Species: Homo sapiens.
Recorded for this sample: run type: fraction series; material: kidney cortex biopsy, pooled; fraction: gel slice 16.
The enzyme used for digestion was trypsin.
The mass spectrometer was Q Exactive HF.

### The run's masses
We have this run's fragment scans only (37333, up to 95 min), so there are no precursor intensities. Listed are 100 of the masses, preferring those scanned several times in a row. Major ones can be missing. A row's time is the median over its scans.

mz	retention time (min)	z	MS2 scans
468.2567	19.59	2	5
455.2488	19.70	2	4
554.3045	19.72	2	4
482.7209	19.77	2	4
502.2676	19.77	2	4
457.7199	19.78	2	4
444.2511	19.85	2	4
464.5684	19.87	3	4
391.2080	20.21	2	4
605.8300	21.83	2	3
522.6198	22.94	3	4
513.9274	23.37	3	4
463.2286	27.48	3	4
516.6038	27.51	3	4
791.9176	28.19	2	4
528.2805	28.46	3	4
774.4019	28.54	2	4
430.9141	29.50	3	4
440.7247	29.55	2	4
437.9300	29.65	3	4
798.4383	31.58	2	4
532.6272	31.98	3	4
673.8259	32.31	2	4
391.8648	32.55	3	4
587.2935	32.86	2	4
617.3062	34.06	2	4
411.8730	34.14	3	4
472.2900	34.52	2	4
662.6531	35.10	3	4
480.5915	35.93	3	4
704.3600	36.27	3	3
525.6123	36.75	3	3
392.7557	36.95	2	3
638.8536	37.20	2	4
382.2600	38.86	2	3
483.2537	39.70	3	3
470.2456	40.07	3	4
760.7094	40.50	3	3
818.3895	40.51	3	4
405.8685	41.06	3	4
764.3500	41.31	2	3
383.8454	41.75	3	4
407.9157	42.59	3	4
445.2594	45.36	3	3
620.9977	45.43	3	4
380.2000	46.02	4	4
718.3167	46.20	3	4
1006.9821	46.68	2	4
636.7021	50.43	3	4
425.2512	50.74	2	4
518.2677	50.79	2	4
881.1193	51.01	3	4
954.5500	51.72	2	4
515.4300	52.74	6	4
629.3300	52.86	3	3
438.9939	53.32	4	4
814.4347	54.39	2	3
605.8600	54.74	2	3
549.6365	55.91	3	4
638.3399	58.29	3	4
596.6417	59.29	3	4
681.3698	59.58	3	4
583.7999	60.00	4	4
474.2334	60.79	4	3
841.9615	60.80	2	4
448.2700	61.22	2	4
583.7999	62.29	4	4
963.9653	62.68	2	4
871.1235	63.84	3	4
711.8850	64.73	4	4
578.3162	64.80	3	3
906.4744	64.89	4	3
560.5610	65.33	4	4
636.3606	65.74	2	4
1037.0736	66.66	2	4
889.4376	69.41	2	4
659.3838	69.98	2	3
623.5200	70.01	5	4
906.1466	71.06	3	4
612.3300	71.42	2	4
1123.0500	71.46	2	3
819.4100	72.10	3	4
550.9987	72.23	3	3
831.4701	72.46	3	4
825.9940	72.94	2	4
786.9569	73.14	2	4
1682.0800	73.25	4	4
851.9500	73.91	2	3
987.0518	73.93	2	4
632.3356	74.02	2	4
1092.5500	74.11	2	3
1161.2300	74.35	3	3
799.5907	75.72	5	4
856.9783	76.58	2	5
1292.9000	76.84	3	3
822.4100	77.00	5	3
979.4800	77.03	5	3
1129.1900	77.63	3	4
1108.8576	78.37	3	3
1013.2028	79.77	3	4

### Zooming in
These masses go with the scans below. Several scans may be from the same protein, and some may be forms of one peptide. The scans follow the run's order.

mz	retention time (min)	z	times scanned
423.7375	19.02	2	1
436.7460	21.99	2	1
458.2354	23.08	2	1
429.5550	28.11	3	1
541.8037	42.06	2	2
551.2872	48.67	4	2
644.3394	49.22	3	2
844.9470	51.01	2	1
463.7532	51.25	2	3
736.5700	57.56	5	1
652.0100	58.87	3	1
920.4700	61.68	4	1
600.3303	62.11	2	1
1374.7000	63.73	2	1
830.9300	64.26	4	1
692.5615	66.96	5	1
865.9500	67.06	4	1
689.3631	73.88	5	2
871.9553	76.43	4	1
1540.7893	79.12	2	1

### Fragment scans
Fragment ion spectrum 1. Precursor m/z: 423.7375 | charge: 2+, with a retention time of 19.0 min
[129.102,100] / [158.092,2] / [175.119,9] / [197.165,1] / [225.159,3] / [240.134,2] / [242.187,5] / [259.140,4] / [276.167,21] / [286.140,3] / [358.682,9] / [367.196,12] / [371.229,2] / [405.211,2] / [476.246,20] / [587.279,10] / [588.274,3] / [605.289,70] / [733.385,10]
Interpretation: LKEAETR
Match confidence: 99%
Other contenders: n/a
Protein: Tropomyosin alpha-1 chain (TPM1, P09493) (or a close relative)
Marked peaks:
[129.102,100] [unknown] / [158.092,2] [y1-NH3] / [175.119,9] [y1] / [197.165,1] [unknown] / [225.159,3] [b2-NH3] / [240.134,2] [unknown] / [242.187,5] [b2] / [259.140,4] [y2-NH3] / [276.167,21] [y2] / [286.140,3] [unknown] / [358.682,9] [y6-NH3^2] / [367.196,12] [y6^2] / [371.229,2] [b3] / [405.211,2] [y3] / [476.246,20] [y4] / [587.279,10] [y5-H2O] / [588.274,3] [unknown] / [605.289,70] [y5] / [733.385,10] [y6]

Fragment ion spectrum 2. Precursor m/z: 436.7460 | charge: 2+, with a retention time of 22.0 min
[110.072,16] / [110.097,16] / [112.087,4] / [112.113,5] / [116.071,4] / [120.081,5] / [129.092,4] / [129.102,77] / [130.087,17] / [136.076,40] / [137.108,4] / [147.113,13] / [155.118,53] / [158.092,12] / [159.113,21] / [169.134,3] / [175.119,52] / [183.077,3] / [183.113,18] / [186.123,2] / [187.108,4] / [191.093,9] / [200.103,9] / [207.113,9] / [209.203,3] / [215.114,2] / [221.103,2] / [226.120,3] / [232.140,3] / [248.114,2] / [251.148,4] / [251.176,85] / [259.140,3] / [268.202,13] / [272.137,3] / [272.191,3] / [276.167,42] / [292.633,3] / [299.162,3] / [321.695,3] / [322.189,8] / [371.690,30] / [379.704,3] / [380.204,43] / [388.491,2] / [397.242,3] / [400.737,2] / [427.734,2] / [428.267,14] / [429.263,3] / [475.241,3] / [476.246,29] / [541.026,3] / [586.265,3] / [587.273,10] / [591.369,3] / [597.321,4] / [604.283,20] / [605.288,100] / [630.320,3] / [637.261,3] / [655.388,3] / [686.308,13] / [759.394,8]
Interpretation: none found

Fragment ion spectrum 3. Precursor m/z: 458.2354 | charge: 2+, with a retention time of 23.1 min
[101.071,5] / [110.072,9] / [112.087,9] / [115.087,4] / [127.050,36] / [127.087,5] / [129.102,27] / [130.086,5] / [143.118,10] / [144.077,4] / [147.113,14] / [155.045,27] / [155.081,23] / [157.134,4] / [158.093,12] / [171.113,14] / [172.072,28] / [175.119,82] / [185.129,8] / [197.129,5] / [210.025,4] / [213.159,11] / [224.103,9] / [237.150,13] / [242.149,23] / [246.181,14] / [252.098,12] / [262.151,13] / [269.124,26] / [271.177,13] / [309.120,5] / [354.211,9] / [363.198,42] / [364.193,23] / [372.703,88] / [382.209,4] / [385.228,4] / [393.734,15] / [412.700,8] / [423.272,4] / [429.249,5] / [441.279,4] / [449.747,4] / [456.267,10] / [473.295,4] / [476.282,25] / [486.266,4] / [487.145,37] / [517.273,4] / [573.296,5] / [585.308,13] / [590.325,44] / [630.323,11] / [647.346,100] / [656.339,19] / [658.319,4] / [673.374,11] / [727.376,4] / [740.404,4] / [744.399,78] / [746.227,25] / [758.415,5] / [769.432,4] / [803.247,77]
Interpretation: GNPGNITSR
Match confidence: 99%
Other contenders: n/a
Protein: 3-ketoacyl-CoA thiolase, peroxisomal (ACAA1, P09110)
Marked peaks:
[101.071,5] [unknown] / [110.072,9] [unknown] / [112.087,9] [imm R-NH3] / [115.087,4] [unknown] / [127.050,36] [unknown] / [127.087,5] [int. PG-CO] / [129.102,27] [unknown] / [130.086,5] [unknown] / [143.118,10] [unknown] / [144.077,4] [a2] / [147.113,14] [unknown] / [155.045,27] [b2-NH3] / [155.081,23] [int. PG] / [157.134,4] [unknown] / [158.093,12] [y1-NH3] / [171.113,14] [unknown] / [172.072,28] [b2] / [175.119,82] [y1] / [185.129,8] [unknown] / [197.129,5] [unknown] / [210.025,4] [unknown] / [213.159,11] [unknown] / [224.103,9] [unknown] / [237.150,13] [unknown] / [242.149,23] [unknown] / [246.181,14] [unknown] / [252.098,12] [b3-NH3] / [262.151,13] [y2] / [269.124,26] [b3] / [271.177,13] [unknown] / [309.120,5] [b4-NH3] / [354.211,9] [unknown] / [363.198,42] [y3] / [364.193,23] [y7-NH3^2] / [372.703,88] [y7^2] / [382.209,4] [int. PGNI] / [385.228,4] [unknown] / [393.734,15] [unknown] / [412.700,8] [unknown] / [423.272,4] [unknown] / [429.249,5] [unknown] / [441.279,4] [unknown] / [449.747,4] [unknown] / [456.267,10] [unknown] / [473.295,4] [unknown] / [476.282,25] [y4] / [486.266,4] [unknown] / [487.145,37] [unknown] / [517.273,4] [unknown] / [573.296,5] [y5-NH3] / [585.308,13] [unknown] / [590.325,44] [y5] / [630.323,11] [y6-NH3] / [647.346,100] [y6] / [656.339,19] [unknown] / [658.319,4] [unknown] / [673.374,11] [unknown] / [727.376,4] [y7-NH3] / [740.404,4] [unknown] / [744.399,78] [y7] / [746.227,25] [unknown] / [758.415,5] [unknown] / [769.432,4] [unknown] / [803.247,77] [unknown]

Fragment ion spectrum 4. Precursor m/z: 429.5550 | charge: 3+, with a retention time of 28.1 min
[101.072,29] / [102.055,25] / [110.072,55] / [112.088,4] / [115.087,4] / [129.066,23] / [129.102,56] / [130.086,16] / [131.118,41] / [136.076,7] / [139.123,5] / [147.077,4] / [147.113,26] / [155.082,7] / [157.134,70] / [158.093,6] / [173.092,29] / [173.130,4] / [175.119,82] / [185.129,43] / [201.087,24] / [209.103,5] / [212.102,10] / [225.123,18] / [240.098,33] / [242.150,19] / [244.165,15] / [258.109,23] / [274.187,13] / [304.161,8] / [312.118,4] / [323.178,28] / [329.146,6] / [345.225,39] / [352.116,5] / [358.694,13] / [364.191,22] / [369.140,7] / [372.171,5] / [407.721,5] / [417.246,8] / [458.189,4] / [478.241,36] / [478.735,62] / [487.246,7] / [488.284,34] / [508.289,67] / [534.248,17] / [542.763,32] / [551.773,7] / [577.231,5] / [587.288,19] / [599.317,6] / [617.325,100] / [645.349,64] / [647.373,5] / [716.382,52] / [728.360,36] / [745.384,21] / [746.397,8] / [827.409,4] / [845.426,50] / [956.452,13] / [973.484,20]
Interpretation: LAEQEAHYAVR
Match confidence: 99%
Other contenders: n/a
Protein: GTPase IMAP family member 4 (GIMAP4, Q9NUV9)
Marked peaks:
[101.072,29] [imm Q] / [102.055,25] [imm E] / [110.072,55] [imm H] / [112.088,4] [imm R-NH3] / [115.087,4] [unknown] / [129.066,23] [unknown] / [129.102,56] [unknown] / [130.086,16] [unknown] / [131.118,41] [unknown] / [136.076,7] [imm Y] / [139.123,5] [unknown] / [147.077,4] [unknown] / [147.113,26] [unknown] / [155.082,7] [unknown] / [157.134,70] [a2] / [158.093,6] [y1-NH3] / [173.092,29] [int. AE-CO] / [173.130,4] [unknown] / [175.119,82] [y1] / [185.129,43] [b2] / [201.087,24] [int. AE] / [209.103,5] [int. AH] / [212.102,10] [unknown] / [225.123,18] [unknown] / [240.098,33] [int. EQ-H2O] / [242.150,19] [unknown] / [244.165,15] [unknown] / [258.109,23] [int. EQ] / [274.187,13] [y2] / [304.161,8] [unknown] / [312.118,4] [unknown] / [323.178,28] [y5^2] / [329.146,6] [int. AEQ] / [345.225,39] [y3] / [352.116,5] [unknown] / [358.694,13] [y6^2] / [364.191,22] [unknown] / [369.140,7] [unknown] / [372.171,5] [unknown] / [407.721,5] [unknown] / [417.246,8] [unknown] / [458.189,4] [int. AEQE] / [478.241,36] [y8-H2O^2] / [478.735,62] [y8-NH3^2] / [487.246,7] [y8^2] / [488.284,34] [unknown] / [508.289,67] [y4] / [534.248,17] [unknown] / [542.763,32] [y9-H2O^2] / [551.773,7] [y9^2] / [577.231,5] [unknown] / [587.288,19] [y10^2] / [599.317,6] [unknown] / [617.325,100] [unknown] / [645.349,64] [y5] / [647.373,5] [unknown] / [716.382,52] [y6] / [728.360,36] [unknown] / [745.384,21] [unknown] / [746.397,8] [unknown] / [827.409,4] [y7-H2O] / [845.426,50] [y7] / [956.452,13] [y8-NH3] / [973.484,20] [y8]

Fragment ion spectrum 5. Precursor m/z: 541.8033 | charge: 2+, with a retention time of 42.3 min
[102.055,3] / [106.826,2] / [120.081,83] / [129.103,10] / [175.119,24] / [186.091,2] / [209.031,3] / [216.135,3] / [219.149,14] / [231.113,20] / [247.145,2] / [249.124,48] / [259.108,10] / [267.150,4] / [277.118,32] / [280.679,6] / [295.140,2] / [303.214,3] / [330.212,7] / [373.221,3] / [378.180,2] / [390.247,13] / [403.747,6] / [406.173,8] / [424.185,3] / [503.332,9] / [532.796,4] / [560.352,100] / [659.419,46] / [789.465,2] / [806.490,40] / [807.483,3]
Interpretation: EFFVGLSKR
Match confidence: 99%
Other contenders: n/a
Protein: N(G),N(G)-dimethylarginine dimethylaminohydrolase 1 (DDAH1, O94760)
Marked peaks:
[102.055,3] [a1] / [106.826,2] [unknown] / [120.081,83] [imm F] / [129.103,10] [unknown] / [175.119,24] [y1] / [186.091,2] [unknown] / [209.031,3] [unknown] / [216.135,3] [int. SK] / [219.149,14] [int. FV-CO] / [231.113,20] [unknown] / [247.145,2] [int. FV] / [249.124,48] [a2] / [259.108,10] [b2-H2O] / [267.150,4] [unknown] / [277.118,32] [b2] / [280.679,6] [y5^2] / [295.140,2] [unknown] / [303.214,3] [y2] / [330.212,7] [y6^2] / [373.221,3] [y3-NH3] / [378.180,2] [unknown] / [390.247,13] [y3] / [403.747,6] [y7^2] / [406.173,8] [b3-H2O] / [424.185,3] [b3] / [503.332,9] [y4] / [532.796,4] [prec-H2O^2] / [560.352,100] [y5] / [659.419,46] [y6] / [789.465,2] [y7-NH3] / [806.490,40] [y7] / [807.483,3] [unknown]

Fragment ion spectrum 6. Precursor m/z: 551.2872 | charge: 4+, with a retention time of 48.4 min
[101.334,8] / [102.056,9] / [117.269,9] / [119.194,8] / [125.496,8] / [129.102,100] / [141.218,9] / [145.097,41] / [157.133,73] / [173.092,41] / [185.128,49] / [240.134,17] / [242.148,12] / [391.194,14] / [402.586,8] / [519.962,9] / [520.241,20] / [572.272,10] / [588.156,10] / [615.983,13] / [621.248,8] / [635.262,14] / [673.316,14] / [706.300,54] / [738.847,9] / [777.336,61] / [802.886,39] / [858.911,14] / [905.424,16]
Interpretation: LATALQKLEEAEKAADESER
Match confidence: 99%
Other contenders: n/a
Protein: Tropomyosin alpha-1 chain (TPM1, P09493) (or a close relative)
Marked peaks:
[101.334,8] [unknown] / [102.056,9] [imm E] / [117.269,9] [unknown] / [119.194,8] [unknown] / [125.496,8] [unknown] / [129.102,100] [unknown] / [141.218,9] [unknown] / [145.097,41] [int. AT-CO] / [157.133,73] [a2] / [173.092,41] [int. AT] / [185.128,49] [b2] / [240.134,17] [unknown] / [242.148,12] [int. LQ] / [391.194,14] [y3] / [402.586,8] [unknown] / [519.962,9] [unknown] / [520.241,20] [y4] / [572.272,10] [unknown] / [588.156,10] [unknown] / [615.983,13] [y16^3] / [621.248,8] [unknown] / [635.262,14] [y5] / [673.316,14] [unknown] / [706.300,54] [y6] / [738.847,9] [y13^2] / [777.336,61] [y7] / [802.886,39] [y14^2] / [858.911,14] [unknown] / [905.424,16] [y8]

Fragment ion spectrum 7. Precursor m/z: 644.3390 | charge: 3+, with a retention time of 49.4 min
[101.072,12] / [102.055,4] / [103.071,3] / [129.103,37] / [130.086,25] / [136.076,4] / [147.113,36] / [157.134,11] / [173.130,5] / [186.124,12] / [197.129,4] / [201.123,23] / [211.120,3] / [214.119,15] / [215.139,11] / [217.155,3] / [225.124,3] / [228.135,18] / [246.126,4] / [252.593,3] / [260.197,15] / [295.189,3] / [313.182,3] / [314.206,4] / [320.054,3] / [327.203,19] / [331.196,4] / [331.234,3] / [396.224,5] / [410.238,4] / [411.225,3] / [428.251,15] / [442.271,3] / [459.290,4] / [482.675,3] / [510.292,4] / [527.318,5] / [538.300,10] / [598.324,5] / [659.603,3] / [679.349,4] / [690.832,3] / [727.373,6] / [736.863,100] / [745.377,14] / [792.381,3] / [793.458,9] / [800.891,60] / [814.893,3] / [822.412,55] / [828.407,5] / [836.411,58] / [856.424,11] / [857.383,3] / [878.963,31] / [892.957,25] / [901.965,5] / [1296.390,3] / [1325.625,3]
Interpretation: ARQLEEELRTMDQALK
Match confidence: 99%
Other contenders: n/a
Protein: Isoform 2 of Tropomyosin beta chain (TPM2, P07951-2) (or a close relative)
Marked peaks:
[101.072,12] [imm Q] / [102.055,4] [imm E] / [103.071,3] [unknown] / [129.103,37] [y1-H2O] / [130.086,25] [y1-NH3] / [136.076,4] [unknown] / [147.113,36] [y1] / [157.134,11] [unknown] / [173.130,5] [unknown] / [186.124,12] [unknown] / [197.129,4] [unknown] / [201.123,23] [unknown] / [211.120,3] [b2-NH3] / [214.119,15] [unknown] / [215.139,11] [unknown] / [217.155,3] [unknown] / [225.124,3] [unknown] / [228.135,18] [unknown] / [246.126,4] [unknown] / [252.593,3] [unknown] / [260.197,15] [y2] / [295.189,3] [unknown] / [313.182,3] [unknown] / [314.206,4] [y3-NH3] / [320.054,3] [unknown] / [327.203,19] [unknown] / [331.196,4] [unknown] / [331.234,3] [y3] / [396.224,5] [unknown] / [410.238,4] [unknown] / [411.225,3] [unknown] / [428.251,15] [unknown] / [442.271,3] [unknown] / [459.290,4] [y4] / [482.675,3] [unknown] / [510.292,4] [unknown] / [527.318,5] [unknown] / [538.300,10] [y9^2] / [598.324,5] [unknown] / [659.603,3] [unknown] / [679.349,4] [b11^2] / [690.832,3] [unknown] / [727.373,6] [b6] / [736.863,100] [b12^2] / [745.377,14] [unknown] / [792.381,3] [b13-NH3^2] / [793.458,9] [unknown] / [800.891,60] [b13^2] / [814.893,3] [unknown] / [822.412,55] [unknown] / [828.407,5] [unknown] / [836.411,58] [b14^2] / [856.424,11] [b7] / [857.383,3] [unknown] / [878.963,31] [unknown] / [892.957,25] [b15^2] / [901.965,5] [unknown] / [1296.390,3] [unknown] / [1325.625,3] [unknown]

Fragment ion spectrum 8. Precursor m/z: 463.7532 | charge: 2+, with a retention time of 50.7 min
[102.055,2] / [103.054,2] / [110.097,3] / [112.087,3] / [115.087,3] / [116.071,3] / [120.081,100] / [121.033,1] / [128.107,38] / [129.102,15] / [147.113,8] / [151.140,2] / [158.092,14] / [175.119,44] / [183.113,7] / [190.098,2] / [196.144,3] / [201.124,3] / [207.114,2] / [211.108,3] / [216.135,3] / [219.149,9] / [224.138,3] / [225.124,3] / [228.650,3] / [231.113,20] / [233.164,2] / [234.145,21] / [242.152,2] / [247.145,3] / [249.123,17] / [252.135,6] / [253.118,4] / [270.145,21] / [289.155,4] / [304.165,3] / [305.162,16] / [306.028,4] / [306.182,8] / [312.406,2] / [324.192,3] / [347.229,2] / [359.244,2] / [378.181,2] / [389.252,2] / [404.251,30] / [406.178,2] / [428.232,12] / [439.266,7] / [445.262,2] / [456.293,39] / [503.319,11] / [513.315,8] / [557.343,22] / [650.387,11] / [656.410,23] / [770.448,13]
Compared with scan 5, the neutral mass is about 156.10 Da lighter. Moved by the same mass: scan 5's y2 to 147.113 (y1 here), y3 to 234.145 (y2 here), y4 to 347.229 (y3 here), y5 to 404.251 (y4 here), y6 to 503.319 (y5 here).
Interpretation: EFFVGLSK
Match confidence: 99%
Other contenders: n/a
Protein: N(G),N(G)-dimethylarginine dimethylaminohydrolase 1 (DDAH1, O94760) (or a close relative)
Marked peaks:
[102.055,2] [a1] / [103.054,2] [unknown] / [110.097,3] [unknown] / [112.087,3] [unknown] / [115.087,3] [unknown] / [116.071,3] [unknown] / [120.081,100] [imm F] / [121.033,1] [unknown] / [128.107,38] [unknown] / [129.102,15] [y1-H2O] / [147.113,8] [y1] / [151.140,2] [unknown] / [158.092,14] [unknown] / [175.119,44] [unknown] / [183.113,7] [unknown] / [190.098,2] [unknown] / [196.144,3] [unknown] / [201.124,3] [unknown] / [207.114,2] [unknown] / [211.108,3] [unknown] / [216.135,3] [y2-H2O] / [219.149,9] [unknown] / [224.138,3] [unknown] / [225.124,3] [unknown] / [228.650,3] [unknown] / [231.113,20] [unknown] / [233.164,2] [unknown] / [234.145,21] [y2] / [242.152,2] [unknown] / [247.145,3] [unknown] / [249.123,17] [a2] / [252.135,6] [unknown] / [253.118,4] [unknown] / [270.145,21] [unknown] / [289.155,4] [unknown] / [304.165,3] [int. FVG] / [305.162,16] [unknown] / [306.028,4] [unknown] / [306.182,8] [unknown] / [312.406,2] [unknown] / [324.192,3] [unknown] / [347.229,2] [y3] / [359.244,2] [unknown] / [378.181,2] [unknown] / [389.252,2] [unknown] / [404.251,30] [y4] / [406.178,2] [b3-H2O] / [428.232,12] [unknown] / [439.266,7] [unknown] / [445.262,2] [unknown] / [456.293,39] [unknown] / [503.319,11] [y5] / [513.315,8] [unknown] / [557.343,22] [unknown] / [650.387,11] [y6] / [656.410,23] [unknown] / [770.448,13] [unknown]

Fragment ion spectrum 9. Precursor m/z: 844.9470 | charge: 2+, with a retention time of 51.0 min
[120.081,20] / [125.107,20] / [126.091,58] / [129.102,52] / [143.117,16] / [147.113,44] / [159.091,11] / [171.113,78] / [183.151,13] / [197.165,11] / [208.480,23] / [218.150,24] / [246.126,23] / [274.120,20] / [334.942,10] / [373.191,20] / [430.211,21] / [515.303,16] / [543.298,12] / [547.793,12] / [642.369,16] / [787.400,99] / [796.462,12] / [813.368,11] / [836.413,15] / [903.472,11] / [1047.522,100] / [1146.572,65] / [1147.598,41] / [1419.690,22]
Interpretation: GLC[Carbamidomethyl]VIVNNHSFTSLK
Match confidence: 90%
Other contenders: n/a
Protein: Caspase-10 (CASP10, Q92851)
Marked peaks:
[120.081,20] [imm F] / [125.107,20] [unknown] / [126.091,58] [unknown] / [129.102,52] [y1-H2O] / [143.117,16] [a2] / [147.113,44] [y1] / [159.091,11] [unknown] / [171.113,78] [b2] / [183.151,13] [unknown] / [197.165,11] [unknown] / [208.480,23] [unknown] / [218.150,24] [unknown] / [246.126,23] [unknown] / [274.120,20] [unknown] / [334.942,10] [unknown] / [373.191,20] [int. LC[Carbamidomethyl]V] / [430.211,21] [b4] / [515.303,16] [a5] / [543.298,12] [b5] / [547.793,12] [unknown] / [642.369,16] [b6] / [787.400,99] [unknown] / [796.462,12] [unknown] / [813.368,11] [unknown] / [836.413,15] [unknown] / [903.472,11] [unknown] / [1047.522,100] [y9] / [1146.572,65] [y10] / [1147.598,41] [unknown] / [1419.690,22] [unknown]

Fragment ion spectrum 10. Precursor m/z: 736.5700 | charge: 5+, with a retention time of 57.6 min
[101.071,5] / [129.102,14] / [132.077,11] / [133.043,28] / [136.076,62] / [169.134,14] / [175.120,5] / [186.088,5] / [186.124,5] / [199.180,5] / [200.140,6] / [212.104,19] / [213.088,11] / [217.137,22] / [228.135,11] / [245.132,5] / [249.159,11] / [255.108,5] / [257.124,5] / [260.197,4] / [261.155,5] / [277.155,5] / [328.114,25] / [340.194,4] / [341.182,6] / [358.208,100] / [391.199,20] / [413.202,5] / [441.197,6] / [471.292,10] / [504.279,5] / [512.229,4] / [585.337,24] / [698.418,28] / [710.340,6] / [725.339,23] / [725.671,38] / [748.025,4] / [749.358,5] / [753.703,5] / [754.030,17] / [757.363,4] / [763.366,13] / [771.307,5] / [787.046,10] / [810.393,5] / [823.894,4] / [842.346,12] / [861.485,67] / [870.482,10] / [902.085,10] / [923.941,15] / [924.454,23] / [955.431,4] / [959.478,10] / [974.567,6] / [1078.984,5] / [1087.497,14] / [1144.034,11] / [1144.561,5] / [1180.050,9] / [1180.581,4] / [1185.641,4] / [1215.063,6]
Interpretation: IMQQMSDHRYDKLTVPDDIAANC[Carbamidomethyl]IYLNIPNK picked at isotope +2
Match confidence: 80%
Other contenders: IMQQMSDHRYDKLTVPDDIAAN[Deamidated]C[Carbamidomethyl]IYLNIPNK picked at isotope +1 5%
A deamidated peptide is hard to tell from a heavier isotope of the unmodified one.
Protein: N(G),N(G)-dimethylarginine dimethylaminohydrolase 1 (DDAH1, O94760)
Marked peaks for the first candidate:
[101.071,5] [imm Q] / [129.102,14] [y1-H2O] / [132.077,11] [unknown] / [133.043,28] [imm C(cam)] / [136.076,62] [imm Y] / [169.134,14] [unknown] / [175.120,5] [unknown] / [186.088,5] [int. AN] / [186.124,5] [unknown] / [199.180,5] [unknown] / [200.140,6] [int. LN-CO] / [212.104,19] [int. PN] / [213.088,11] [int. PD] / [217.137,22] [a2] / [228.135,11] [int. LN] / [245.132,5] [b2] / [249.159,11] [int. IY-CO] / [255.108,5] [unknown] / [257.124,5] [int. QQ] / [260.197,4] [unknown] / [261.155,5] [y2] / [277.155,5] [int. IY] / [328.114,25] [int. PDD] / [340.194,4] [unknown] / [341.182,6] [y3-NH3] / [358.208,100] [y3] / [391.199,20] [int. YLN] / [413.202,5] [int. TVPD] / [441.197,6] [int. PDDI] / [471.292,10] [y4] / [504.279,5] [int. IYLN] / [512.229,4] [unknown] / [585.337,24] [y5] / [698.418,28] [y6] / [710.340,6] [unknown] / [725.339,23] [b18^3] / [725.671,38] [b18^3 isotope] / [748.025,4] [unknown] / [749.358,5] [unknown] / [753.703,5] [unknown] / [754.030,17] [unknown] / [757.363,4] [unknown] / [763.366,13] [unknown] / [771.307,5] [unknown] / [787.046,10] [unknown] / [810.393,5] [b21^3] / [823.894,4] [b13^2] / [842.346,12] [unknown] / [861.485,67] [y7] / [870.482,10] [unknown] / [902.085,10] [unknown] / [923.941,15] [b15^2] / [924.454,23] [unknown] / [955.431,4] [unknown] / [959.478,10] [unknown] / [974.567,6] [y8] / [1078.984,5] [b18-NH3^2] / [1087.497,14] [b18^2] / [1144.034,11] [b19^2] / [1144.561,5] [unknown] / [1180.050,9] [unknown] / [1180.581,4] [unknown] / [1185.641,4] [unknown] / [1215.063,6] [unknown]

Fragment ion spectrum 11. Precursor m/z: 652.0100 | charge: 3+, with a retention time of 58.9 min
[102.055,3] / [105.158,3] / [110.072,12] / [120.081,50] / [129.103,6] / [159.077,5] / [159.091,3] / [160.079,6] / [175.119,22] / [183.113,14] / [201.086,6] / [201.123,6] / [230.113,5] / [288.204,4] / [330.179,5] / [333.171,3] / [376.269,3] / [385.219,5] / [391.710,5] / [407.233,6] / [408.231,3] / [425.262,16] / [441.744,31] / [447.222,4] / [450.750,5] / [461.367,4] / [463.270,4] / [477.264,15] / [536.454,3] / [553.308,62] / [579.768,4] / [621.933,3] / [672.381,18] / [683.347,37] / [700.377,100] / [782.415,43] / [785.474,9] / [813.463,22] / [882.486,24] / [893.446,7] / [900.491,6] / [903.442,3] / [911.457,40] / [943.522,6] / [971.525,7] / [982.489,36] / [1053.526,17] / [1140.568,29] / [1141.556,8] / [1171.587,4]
Interpretation: not identified

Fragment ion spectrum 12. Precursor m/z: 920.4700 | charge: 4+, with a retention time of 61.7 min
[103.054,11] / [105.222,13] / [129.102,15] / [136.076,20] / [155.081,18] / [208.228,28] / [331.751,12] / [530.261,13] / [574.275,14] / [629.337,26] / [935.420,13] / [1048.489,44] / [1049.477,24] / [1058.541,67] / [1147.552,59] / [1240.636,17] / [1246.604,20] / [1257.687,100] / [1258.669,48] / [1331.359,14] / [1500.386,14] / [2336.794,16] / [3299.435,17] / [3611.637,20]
Interpretation: SSSWKETELVVVDTPGIFDTEVPNAETSKEIIR picked at isotope +2
Match confidence: 60%
Other contenders: n/a
Protein: GTPase IMAP family member 4 (GIMAP4, Q9NUV9), if the peptide is right
Marked peaks:
[103.054,11] [unknown] / [105.222,13] [unknown] / [129.102,15] [unknown] / [136.076,20] [unknown] / [155.081,18] [int. PG] / [208.228,28] [unknown] / [331.751,12] [unknown] / [530.261,13] [unknown] / [574.275,14] [b10^2] / [629.337,26] [y11^2] / [935.420,13] [b8] / [1048.489,44] [b9] / [1049.477,24] [unknown] / [1058.541,67] [y19^2] / [1147.552,59] [b10] / [1240.636,17] [y11-NH3] / [1246.604,20] [b11] / [1257.687,100] [y11] / [1258.669,48] [unknown] / [1331.359,14] [unknown] / [1500.386,14] [unknown] / [2336.794,16] [unknown] / [3299.435,17] [unknown] / [3611.637,20] [unknown]

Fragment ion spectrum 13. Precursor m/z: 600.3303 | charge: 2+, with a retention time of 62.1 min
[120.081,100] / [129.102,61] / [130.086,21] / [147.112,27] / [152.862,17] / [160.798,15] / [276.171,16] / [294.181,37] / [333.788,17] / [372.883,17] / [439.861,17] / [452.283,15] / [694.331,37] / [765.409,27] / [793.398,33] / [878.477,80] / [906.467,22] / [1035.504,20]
Interpretation: [Acetyl]-SRGFGFVLFK
Match confidence: 35%
Other contenders: n/a
Protein: Heterogeneous nuclear ribonucleoprotein D0 (HNRNPD, Q14103) (or a close relative), if the peptide is right
Marked peaks:
[120.081,100] [imm F] / [129.102,61] [y1-H2O] / [130.086,21] [y1-NH3] / [147.112,27] [y1] / [152.862,17] [unknown] / [160.798,15] [unknown] / [276.171,16] [y2-H2O] / [294.181,37] [y2] / [333.788,17] [unknown] / [372.883,17] [unknown] / [439.861,17] [unknown] / [452.283,15] [unknown] / [694.331,37] [b6] / [765.409,27] [unknown] / [793.398,33] [b7] / [878.477,80] [unknown] / [906.467,22] [unknown] / [1035.504,20] [unknown]

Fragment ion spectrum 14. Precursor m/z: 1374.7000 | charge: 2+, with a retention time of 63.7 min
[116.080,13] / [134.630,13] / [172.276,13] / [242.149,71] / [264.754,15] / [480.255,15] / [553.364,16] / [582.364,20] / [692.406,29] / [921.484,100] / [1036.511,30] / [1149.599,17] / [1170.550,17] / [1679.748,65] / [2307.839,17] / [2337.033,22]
Interpretation: LQLNIVEMKDENATLDGGDVLFTGR
Match confidence: 90%
Other contenders: n/a
Protein: N(G),N(G)-dimethylarginine dimethylaminohydrolase 1 (DDAH1, O94760)
Marked peaks:
[116.080,13] [unknown] / [134.630,13] [unknown] / [172.276,13] [unknown] / [242.149,71] [b2] / [264.754,15] [unknown] / [480.255,15] [y4] / [553.364,16] [unknown] / [582.364,20] [b5] / [692.406,29] [y6] / [921.484,100] [y9] / [1036.511,30] [y10] / [1149.599,17] [y11] / [1170.550,17] [unknown] / [1679.748,65] [unknown] / [2307.839,17] [unknown] / [2337.033,22] [unknown]

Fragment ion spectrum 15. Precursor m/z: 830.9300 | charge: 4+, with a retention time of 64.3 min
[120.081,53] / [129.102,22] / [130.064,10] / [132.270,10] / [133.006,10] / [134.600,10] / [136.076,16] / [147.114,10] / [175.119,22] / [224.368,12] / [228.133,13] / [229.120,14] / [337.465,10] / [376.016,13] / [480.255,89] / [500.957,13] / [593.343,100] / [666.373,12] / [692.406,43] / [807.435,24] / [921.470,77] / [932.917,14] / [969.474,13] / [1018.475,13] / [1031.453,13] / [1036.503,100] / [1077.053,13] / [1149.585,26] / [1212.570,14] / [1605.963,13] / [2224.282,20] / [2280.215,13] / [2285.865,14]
Interpretation: EALEKLQLNIVEMKDENATLDGGDVLFTGR picked at isotope +2
Match confidence: 70%
Other contenders: EALEKLQLNIVEMKDEN[Deamidated]ATLDGGDVLFTGR picked at isotope +1 10%; EALEKLQLN[Deamidated]IVEMKDENATLDGGDVLFTGR picked at isotope +1 10%
A deamidated peptide is hard to tell from a heavier isotope of the unmodified one.
Protein: N(G),N(G)-dimethylarginine dimethylaminohydrolase 1 (DDAH1, O94760)
Marked peaks for the first candidate:
[120.081,53] [imm F] / [129.102,22] [unknown] / [130.064,10] [unknown] / [132.270,10] [unknown] / [133.006,10] [unknown] / [134.600,10] [unknown] / [136.076,16] [unknown] / [147.114,10] [unknown] / [175.119,22] [y1] / [224.368,12] [unknown] / [228.133,13] [int. LN] / [229.120,14] [int. VE] / [337.465,10] [unknown] / [376.016,13] [unknown] / [480.255,89] [y4] / [500.957,13] [unknown] / [593.343,100] [y5] / [666.373,12] [unknown] / [692.406,43] [y6] / [807.435,24] [y7] / [921.470,77] [y9] / [932.917,14] [unknown] / [969.474,13] [unknown] / [1018.475,13] [unknown] / [1031.453,13] [unknown] / [1036.503,100] [y10] / [1077.053,13] [unknown] / [1149.585,26] [y11] / [1212.570,14] [unknown] / [1605.963,13] [unknown] / [2224.282,20] [unknown] / [2280.215,13] [unknown] / [2285.865,14] [unknown]

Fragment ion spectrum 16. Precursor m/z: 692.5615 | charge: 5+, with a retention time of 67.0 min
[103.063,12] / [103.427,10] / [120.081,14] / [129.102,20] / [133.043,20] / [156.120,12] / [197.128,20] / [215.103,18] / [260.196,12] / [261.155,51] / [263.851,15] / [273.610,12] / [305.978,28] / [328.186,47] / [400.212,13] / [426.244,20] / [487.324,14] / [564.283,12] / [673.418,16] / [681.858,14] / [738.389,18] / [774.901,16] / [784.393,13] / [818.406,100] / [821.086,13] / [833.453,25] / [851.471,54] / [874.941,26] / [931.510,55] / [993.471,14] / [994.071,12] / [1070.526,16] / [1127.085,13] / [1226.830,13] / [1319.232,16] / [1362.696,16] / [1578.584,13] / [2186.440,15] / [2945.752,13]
Interpretation: LKDHMLIPVSM[Oxidation]SELEKVDGLLTC[Carbamidomethyl]C[Carbamidomethyl]SVLINK
Match confidence: 60%
Other contenders: n/a
Protein: N(G),N(G)-dimethylarginine dimethylaminohydrolase 1 (DDAH1, O94760), if the peptide is right
Marked peaks:
[103.063,12] [unknown] / [103.427,10] [unknown] / [120.081,14] [unknown] / [129.102,20] [y1-H2O] / [133.043,20] [imm C(cam)] / [156.120,12] [unknown] / [197.128,20] [unknown] / [215.103,18] [unknown] / [260.196,12] [unknown] / [261.155,51] [y2] / [263.851,15] [unknown] / [273.610,12] [unknown] / [305.978,28] [unknown] / [328.186,47] [unknown] / [400.212,13] [unknown] / [426.244,20] [b7^2] / [487.324,14] [y4] / [564.283,12] [unknown] / [673.418,16] [y6] / [681.858,14] [unknown] / [738.389,18] [b6] / [774.901,16] [unknown] / [784.393,13] [unknown] / [818.406,100] [unknown] / [821.086,13] [unknown] / [833.453,25] [y7] / [851.471,54] [b7] / [874.941,26] [unknown] / [931.510,55] [b8-NH3] / [993.471,14] [y8] / [994.071,12] [unknown] / [1070.526,16] [unknown] / [1127.085,13] [unknown] / [1226.830,13] [unknown] / [1319.232,16] [unknown] / [1362.696,16] [unknown] / [1578.584,13] [unknown] / [2186.440,15] [unknown] / [2945.752,13] [unknown]

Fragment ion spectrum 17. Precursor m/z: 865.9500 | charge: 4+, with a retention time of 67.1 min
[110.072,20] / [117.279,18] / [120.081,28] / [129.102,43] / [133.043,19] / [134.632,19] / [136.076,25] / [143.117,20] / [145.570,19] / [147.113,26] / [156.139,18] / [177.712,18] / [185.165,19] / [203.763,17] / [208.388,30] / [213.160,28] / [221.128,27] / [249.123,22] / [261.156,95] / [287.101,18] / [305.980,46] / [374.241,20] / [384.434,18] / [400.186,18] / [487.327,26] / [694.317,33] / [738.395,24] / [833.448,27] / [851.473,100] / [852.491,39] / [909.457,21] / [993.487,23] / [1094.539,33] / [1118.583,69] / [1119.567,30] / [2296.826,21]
Interpretation: LKDHMLIPVSM[Oxidation]SELEKVDGLLTC[Carbamidomethyl]C[Carbamidomethyl]SVLINK picked at isotope +2
Match confidence: 90%
Other contenders: n/a
Protein: N(G),N(G)-dimethylarginine dimethylaminohydrolase 1 (DDAH1, O94760)
Marked peaks:
[110.072,20] [imm H] / [117.279,18] [unknown] / [120.081,28] [unknown] / [129.102,43] [y1-H2O] / [133.043,19] [imm C(cam)] / [134.632,19] [unknown] / [136.076,25] [unknown] / [143.117,20] [unknown] / [145.570,19] [unknown] / [147.113,26] [y1] / [156.139,18] [unknown] / [177.712,18] [unknown] / [185.165,19] [unknown] / [203.763,17] [unknown] / [208.388,30] [unknown] / [213.160,28] [unknown] / [221.128,27] [unknown] / [249.123,22] [unknown] / [261.156,95] [y2] / [287.101,18] [unknown] / [305.980,46] [unknown] / [374.241,20] [y3] / [384.434,18] [unknown] / [400.186,18] [unknown] / [487.327,26] [y4] / [694.317,33] [unknown] / [738.395,24] [b6] / [833.448,27] [y7] / [851.473,100] [b7] / [852.491,39] [unknown] / [909.457,21] [unknown] / [993.487,23] [y8] / [1094.539,33] [y9] / [1118.583,69] [unknown] / [1119.567,30] [unknown] / [2296.826,21] [unknown]

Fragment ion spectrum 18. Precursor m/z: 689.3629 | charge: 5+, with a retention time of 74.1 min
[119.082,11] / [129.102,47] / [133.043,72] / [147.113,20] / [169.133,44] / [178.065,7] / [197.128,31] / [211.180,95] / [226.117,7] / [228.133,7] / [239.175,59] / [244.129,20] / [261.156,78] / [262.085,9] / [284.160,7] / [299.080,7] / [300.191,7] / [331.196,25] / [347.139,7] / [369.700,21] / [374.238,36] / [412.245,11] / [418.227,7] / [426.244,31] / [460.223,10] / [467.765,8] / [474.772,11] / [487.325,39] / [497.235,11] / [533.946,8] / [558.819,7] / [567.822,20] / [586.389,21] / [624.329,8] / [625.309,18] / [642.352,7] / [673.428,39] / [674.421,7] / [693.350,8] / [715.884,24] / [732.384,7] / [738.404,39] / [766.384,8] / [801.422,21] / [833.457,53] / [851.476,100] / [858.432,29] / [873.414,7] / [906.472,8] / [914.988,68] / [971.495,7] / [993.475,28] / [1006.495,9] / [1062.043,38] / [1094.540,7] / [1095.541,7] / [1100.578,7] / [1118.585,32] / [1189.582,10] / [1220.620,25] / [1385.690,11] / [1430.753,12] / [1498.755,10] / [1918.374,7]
Interpretation: LKDHMLIPVSMSELEKVDGLLTC[Carbamidomethyl]C[Carbamidomethyl]SVLINK
Match confidence: 99%
Other contenders: n/a
Protein: N(G),N(G)-dimethylarginine dimethylaminohydrolase 1 (DDAH1, O94760)
Marked peaks:
[119.082,11] [unknown] / [129.102,47] [y1-H2O] / [133.043,72] [imm C(cam)] / [147.113,20] [y1] / [169.133,44] [int. PV-CO] / [178.065,7] [unknown] / [197.128,31] [int. PV] / [211.180,95] [unknown] / [226.117,7] [unknown] / [228.133,7] [int. IN] / [239.175,59] [unknown] / [244.129,20] [y2-NH3] / [261.156,78] [y2] / [262.085,9] [int. TC[Carbamidomethyl]] / [284.160,7] [int. PVS] / [299.080,7] [unknown] / [300.191,7] [int. SVL] / [331.196,25] [unknown] / [347.139,7] [int. C[Carbamidomethyl]SV] / [369.700,21] [b6^2] / [374.238,36] [y3] / [412.245,11] [unknown] / [418.227,7] [unknown] / [426.244,31] [b7^2] / [460.223,10] [int. C[Carbamidomethyl]SVL] / [467.765,8] [unknown] / [474.772,11] [b8^2] / [487.325,39] [y4] / [497.235,11] [unknown] / [533.946,8] [unknown] / [558.819,7] [b10-H2O^2] / [567.822,20] [b10^2] / [586.389,21] [y5] / [624.329,8] [b11-H2O^2] / [625.309,18] [b5] / [642.352,7] [unknown] / [673.428,39] [y6] / [674.421,7] [unknown] / [693.350,8] [unknown] / [715.884,24] [unknown] / [732.384,7] [b13-H2O^2] / [738.404,39] [b6] / [766.384,8] [unknown] / [801.422,21] [unknown] / [833.457,53] [y7] / [851.476,100] [b7] / [858.432,29] [unknown] / [873.414,7] [unknown] / [906.472,8] [unknown] / [914.988,68] [unknown] / [971.495,7] [unknown] / [993.475,28] [y8] / [1006.495,9] [unknown] / [1062.043,38] [b19^2] / [1094.540,7] [y9] / [1095.541,7] [y9 isotope] / [1100.578,7] [unknown] / [1118.585,32] [b20^2] / [1189.582,10] [y21-H2O^2] / [1220.620,25] [unknown] / [1385.690,11] [b24^2] / [1430.753,12] [unknown] / [1498.755,10] [unknown] / [1918.374,7] [unknown]

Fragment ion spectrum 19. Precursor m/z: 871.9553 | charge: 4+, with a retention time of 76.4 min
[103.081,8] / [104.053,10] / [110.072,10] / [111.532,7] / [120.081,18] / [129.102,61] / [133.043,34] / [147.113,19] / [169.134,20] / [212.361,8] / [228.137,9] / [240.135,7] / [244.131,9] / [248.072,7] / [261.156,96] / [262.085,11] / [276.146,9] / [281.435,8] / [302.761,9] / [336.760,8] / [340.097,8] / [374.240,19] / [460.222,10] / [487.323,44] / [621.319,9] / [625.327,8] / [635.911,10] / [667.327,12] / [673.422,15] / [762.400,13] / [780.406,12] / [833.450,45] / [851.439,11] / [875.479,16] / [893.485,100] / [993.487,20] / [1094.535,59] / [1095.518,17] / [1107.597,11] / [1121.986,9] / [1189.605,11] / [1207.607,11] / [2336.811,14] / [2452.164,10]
Interpretation: [Delta:H(2)C(2)]-LKDHM[Oxidation]LIPVSMSELEKVDGLLTC[Carbamidomethyl]C[Carbamidomethyl]SVLINK
Match confidence: 30%
Other contenders: n/a
Protein: N(G),N(G)-dimethylarginine dimethylaminohydrolase 1 (DDAH1, O94760), if the peptide is right
Marked peaks:
[103.081,8] [unknown] / [104.053,10] [imm M] / [110.072,10] [imm H] / [111.532,7] [unknown] / [120.081,18] [unknown] / [129.102,61] [y1-H2O] / [133.043,34] [imm C(cam)] / [147.113,19] [y1] / [169.134,20] [unknown] / [212.361,8] [unknown] / [228.137,9] [unknown] / [240.135,7] [unknown] / [244.131,9] [y2-NH3] / [248.072,7] [int. C[Carbamidomethyl]S] / [261.156,96] [y2] / [262.085,11] [int. TC[Carbamidomethyl]] / [276.146,9] [unknown] / [281.435,8] [unknown] / [302.761,9] [unknown] / [336.760,8] [unknown] / [340.097,8] [unknown] / [374.240,19] [y3] / [460.222,10] [int. C[Carbamidomethyl]SVL] / [487.323,44] [y4] / [621.319,9] [unknown] / [625.327,8] [unknown] / [635.911,10] [unknown] / [667.327,12] [b5] / [673.422,15] [y6] / [762.400,13] [b6-H2O] / [780.406,12] [b6] / [833.450,45] [y7] / [851.439,11] [unknown] / [875.479,16] [b7-H2O] / [893.485,100] [b7] / [993.487,20] [y8] / [1094.535,59] [y9] / [1095.518,17] [unknown] / [1107.597,11] [unknown] / [1121.986,9] [unknown] / [1189.605,11] [y10-H2O] / [1207.607,11] [y10] / [2336.811,14] [unknown] / [2452.164,10] [unknown]

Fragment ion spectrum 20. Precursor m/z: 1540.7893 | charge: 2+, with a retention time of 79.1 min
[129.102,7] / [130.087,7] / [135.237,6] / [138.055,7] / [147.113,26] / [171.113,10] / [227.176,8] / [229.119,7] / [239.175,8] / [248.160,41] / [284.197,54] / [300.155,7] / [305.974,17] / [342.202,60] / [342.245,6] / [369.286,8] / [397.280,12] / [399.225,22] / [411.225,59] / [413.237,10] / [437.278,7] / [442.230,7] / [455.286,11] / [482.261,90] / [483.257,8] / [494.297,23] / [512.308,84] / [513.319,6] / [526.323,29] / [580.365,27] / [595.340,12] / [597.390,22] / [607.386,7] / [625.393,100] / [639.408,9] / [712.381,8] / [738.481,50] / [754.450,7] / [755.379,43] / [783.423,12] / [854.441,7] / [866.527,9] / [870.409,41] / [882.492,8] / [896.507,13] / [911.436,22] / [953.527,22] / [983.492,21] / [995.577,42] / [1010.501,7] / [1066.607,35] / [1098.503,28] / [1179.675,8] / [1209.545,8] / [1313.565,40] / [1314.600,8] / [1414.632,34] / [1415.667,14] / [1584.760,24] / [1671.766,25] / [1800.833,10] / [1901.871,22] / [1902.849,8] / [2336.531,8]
Interpretation: AVILDLLQEALTESGLTSQDIDC[Carbamidomethyl]IAYTK
Match confidence: 99%
Other contenders: n/a
Protein: tRNA N6-adenosine threonylcarbamoyltransferase (OSGEP, Q9NPF4)
Marked peaks:
[129.102,7] [y1-H2O] / [130.087,7] [y1-NH3] / [135.237,6] [unknown] / [138.055,7] [unknown] / [147.113,26] [y1] / [171.113,10] [b2] / [227.176,8] [int. IL] / [229.119,7] [int. LD] / [239.175,8] [unknown] / [248.160,41] [y2] / [284.197,54] [b3] / [300.155,7] [unknown] / [305.974,17] [unknown] / [342.202,60] [int. ILD] / [342.245,6] [unknown] / [369.286,8] [a4] / [397.280,12] [b4] / [399.225,22] [unknown] / [411.225,59] [y3] / [413.237,10] [unknown] / [437.278,7] [unknown] / [442.230,7] [int. LQEA] / [455.286,11] [int. ILDL] / [482.261,90] [y4] / [483.257,8] [unknown] / [494.297,23] [b5-H2O] / [512.308,84] [b5] / [513.319,6] [unknown] / [526.323,29] [unknown] / [580.365,27] [unknown] / [595.340,12] [y5] / [597.390,22] [unknown] / [607.386,7] [b6-H2O] / [625.393,100] [b6] / [639.408,9] [unknown] / [712.381,8] [unknown] / [738.481,50] [b7] / [754.450,7] [unknown] / [755.379,43] [y6] / [783.423,12] [unknown] / [854.441,7] [unknown] / [866.527,9] [b8] / [870.409,41] [y7] / [882.492,8] [unknown] / [896.507,13] [unknown] / [911.436,22] [unknown] / [953.527,22] [unknown] / [983.492,21] [y8] / [995.577,42] [b9] / [1010.501,7] [unknown] / [1066.607,35] [b10] / [1098.503,28] [y9] / [1179.675,8] [b11] / [1209.545,8] [y10-NH3] / [1313.565,40] [unknown] / [1314.600,8] [unknown] / [1414.632,34] [y12] / [1415.667,14] [unknown] / [1584.760,24] [y14] / [1671.766,25] [y15] / [1800.833,10] [y16] / [1901.871,22] [y17] / [1902.849,8] [unknown] / [2336.531,8] [unknown]

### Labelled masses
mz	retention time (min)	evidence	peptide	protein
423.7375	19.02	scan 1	LKEAETR	TPM1 (or a close relative)
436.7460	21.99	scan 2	no label	-
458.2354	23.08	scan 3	GNPGNITSR	ACAA1
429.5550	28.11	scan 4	LAEQEAHYAVR	GIMAP4
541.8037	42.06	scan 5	EFFVGLSKR	DDAH1
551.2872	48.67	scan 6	LATALQKLEEAEKAADESER	TPM1 (or a close relative)
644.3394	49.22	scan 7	ARQLEEELRTMDQALK	TPM2 (or a close relative)
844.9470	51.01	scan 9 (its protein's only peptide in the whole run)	GLC[Carbamidomethyl]VIVNNHSFTSLK	CASP10 (rests on one peptide)
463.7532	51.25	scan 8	EFFVGLSK	DDAH1 (or a close relative)
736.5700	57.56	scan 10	IMQQMSDHRYDKLTVPDDIAANC[Carbamidomethyl]IYLNIPNK picked at isotope +2 (uncertain)	DDAH1
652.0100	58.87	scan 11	no label	-
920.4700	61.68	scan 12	SSSWKETELVVVDTPGIFDTEVPNAETSKEIIR picked at isotope +2 (uncertain)	GIMAP4, if the peptide is right
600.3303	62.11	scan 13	[Acetyl]-SRGFGFVLFK (only a guess)	HNRNPD (or a close relative), if the peptide is right
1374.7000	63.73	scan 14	LQLNIVEMKDENATLDGGDVLFTGR	DDAH1
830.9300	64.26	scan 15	EALEKLQLNIVEMKDENATLDGGDVLFTGR picked at isotope +2 (uncertain)	DDAH1
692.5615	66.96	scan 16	LKDHMLIPVSM[Oxidation]SELEKVDGLLTC[Carbamidomethyl]C[Carbamidomethyl]SVLINK (uncertain)	DDAH1, if the peptide is right
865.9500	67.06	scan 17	LKDHMLIPVSM[Oxidation]SELEKVDGLLTC[Carbamidomethyl]C[Carbamidomethyl]SVLINK picked at isotope +2	DDAH1
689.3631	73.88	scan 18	LKDHMLIPVSMSELEKVDGLLTC[Carbamidomethyl]C[Carbamidomethyl]SVLINK	DDAH1
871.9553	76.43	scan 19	[Delta:H(2)C(2)]-LKDHM[Oxidation]LIPVSMSELEKVDGLLTC[Carbamidomethyl]C[Carbamidomethyl]SVLINK (only a guess)	DDAH1, if the peptide is right
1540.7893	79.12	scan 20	AVILDLLQEALTESGLTSQDIDC[Carbamidomethyl]IAYTK	OSGEP

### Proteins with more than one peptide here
- Scans 1 and 6: 2 peptides of Tropomyosin alpha-1 chain (TPM1, P09493). These scans cover residues 106-125 and 232-238 of its 284 residues. Each could also come from a close relative.
- Scans 5, 8, 10, 14, 15, 17 and 18: 6 peptides of N(G),N(G)-dimethylarginine dimethylaminohydrolase 1 (DDAH1, O94760). These scans cover residues 107-145, 200-230 and 252-281 of its 285 residues. 1 of the peptides could also come from a close relative. Scans 16 and 19 may belong here too.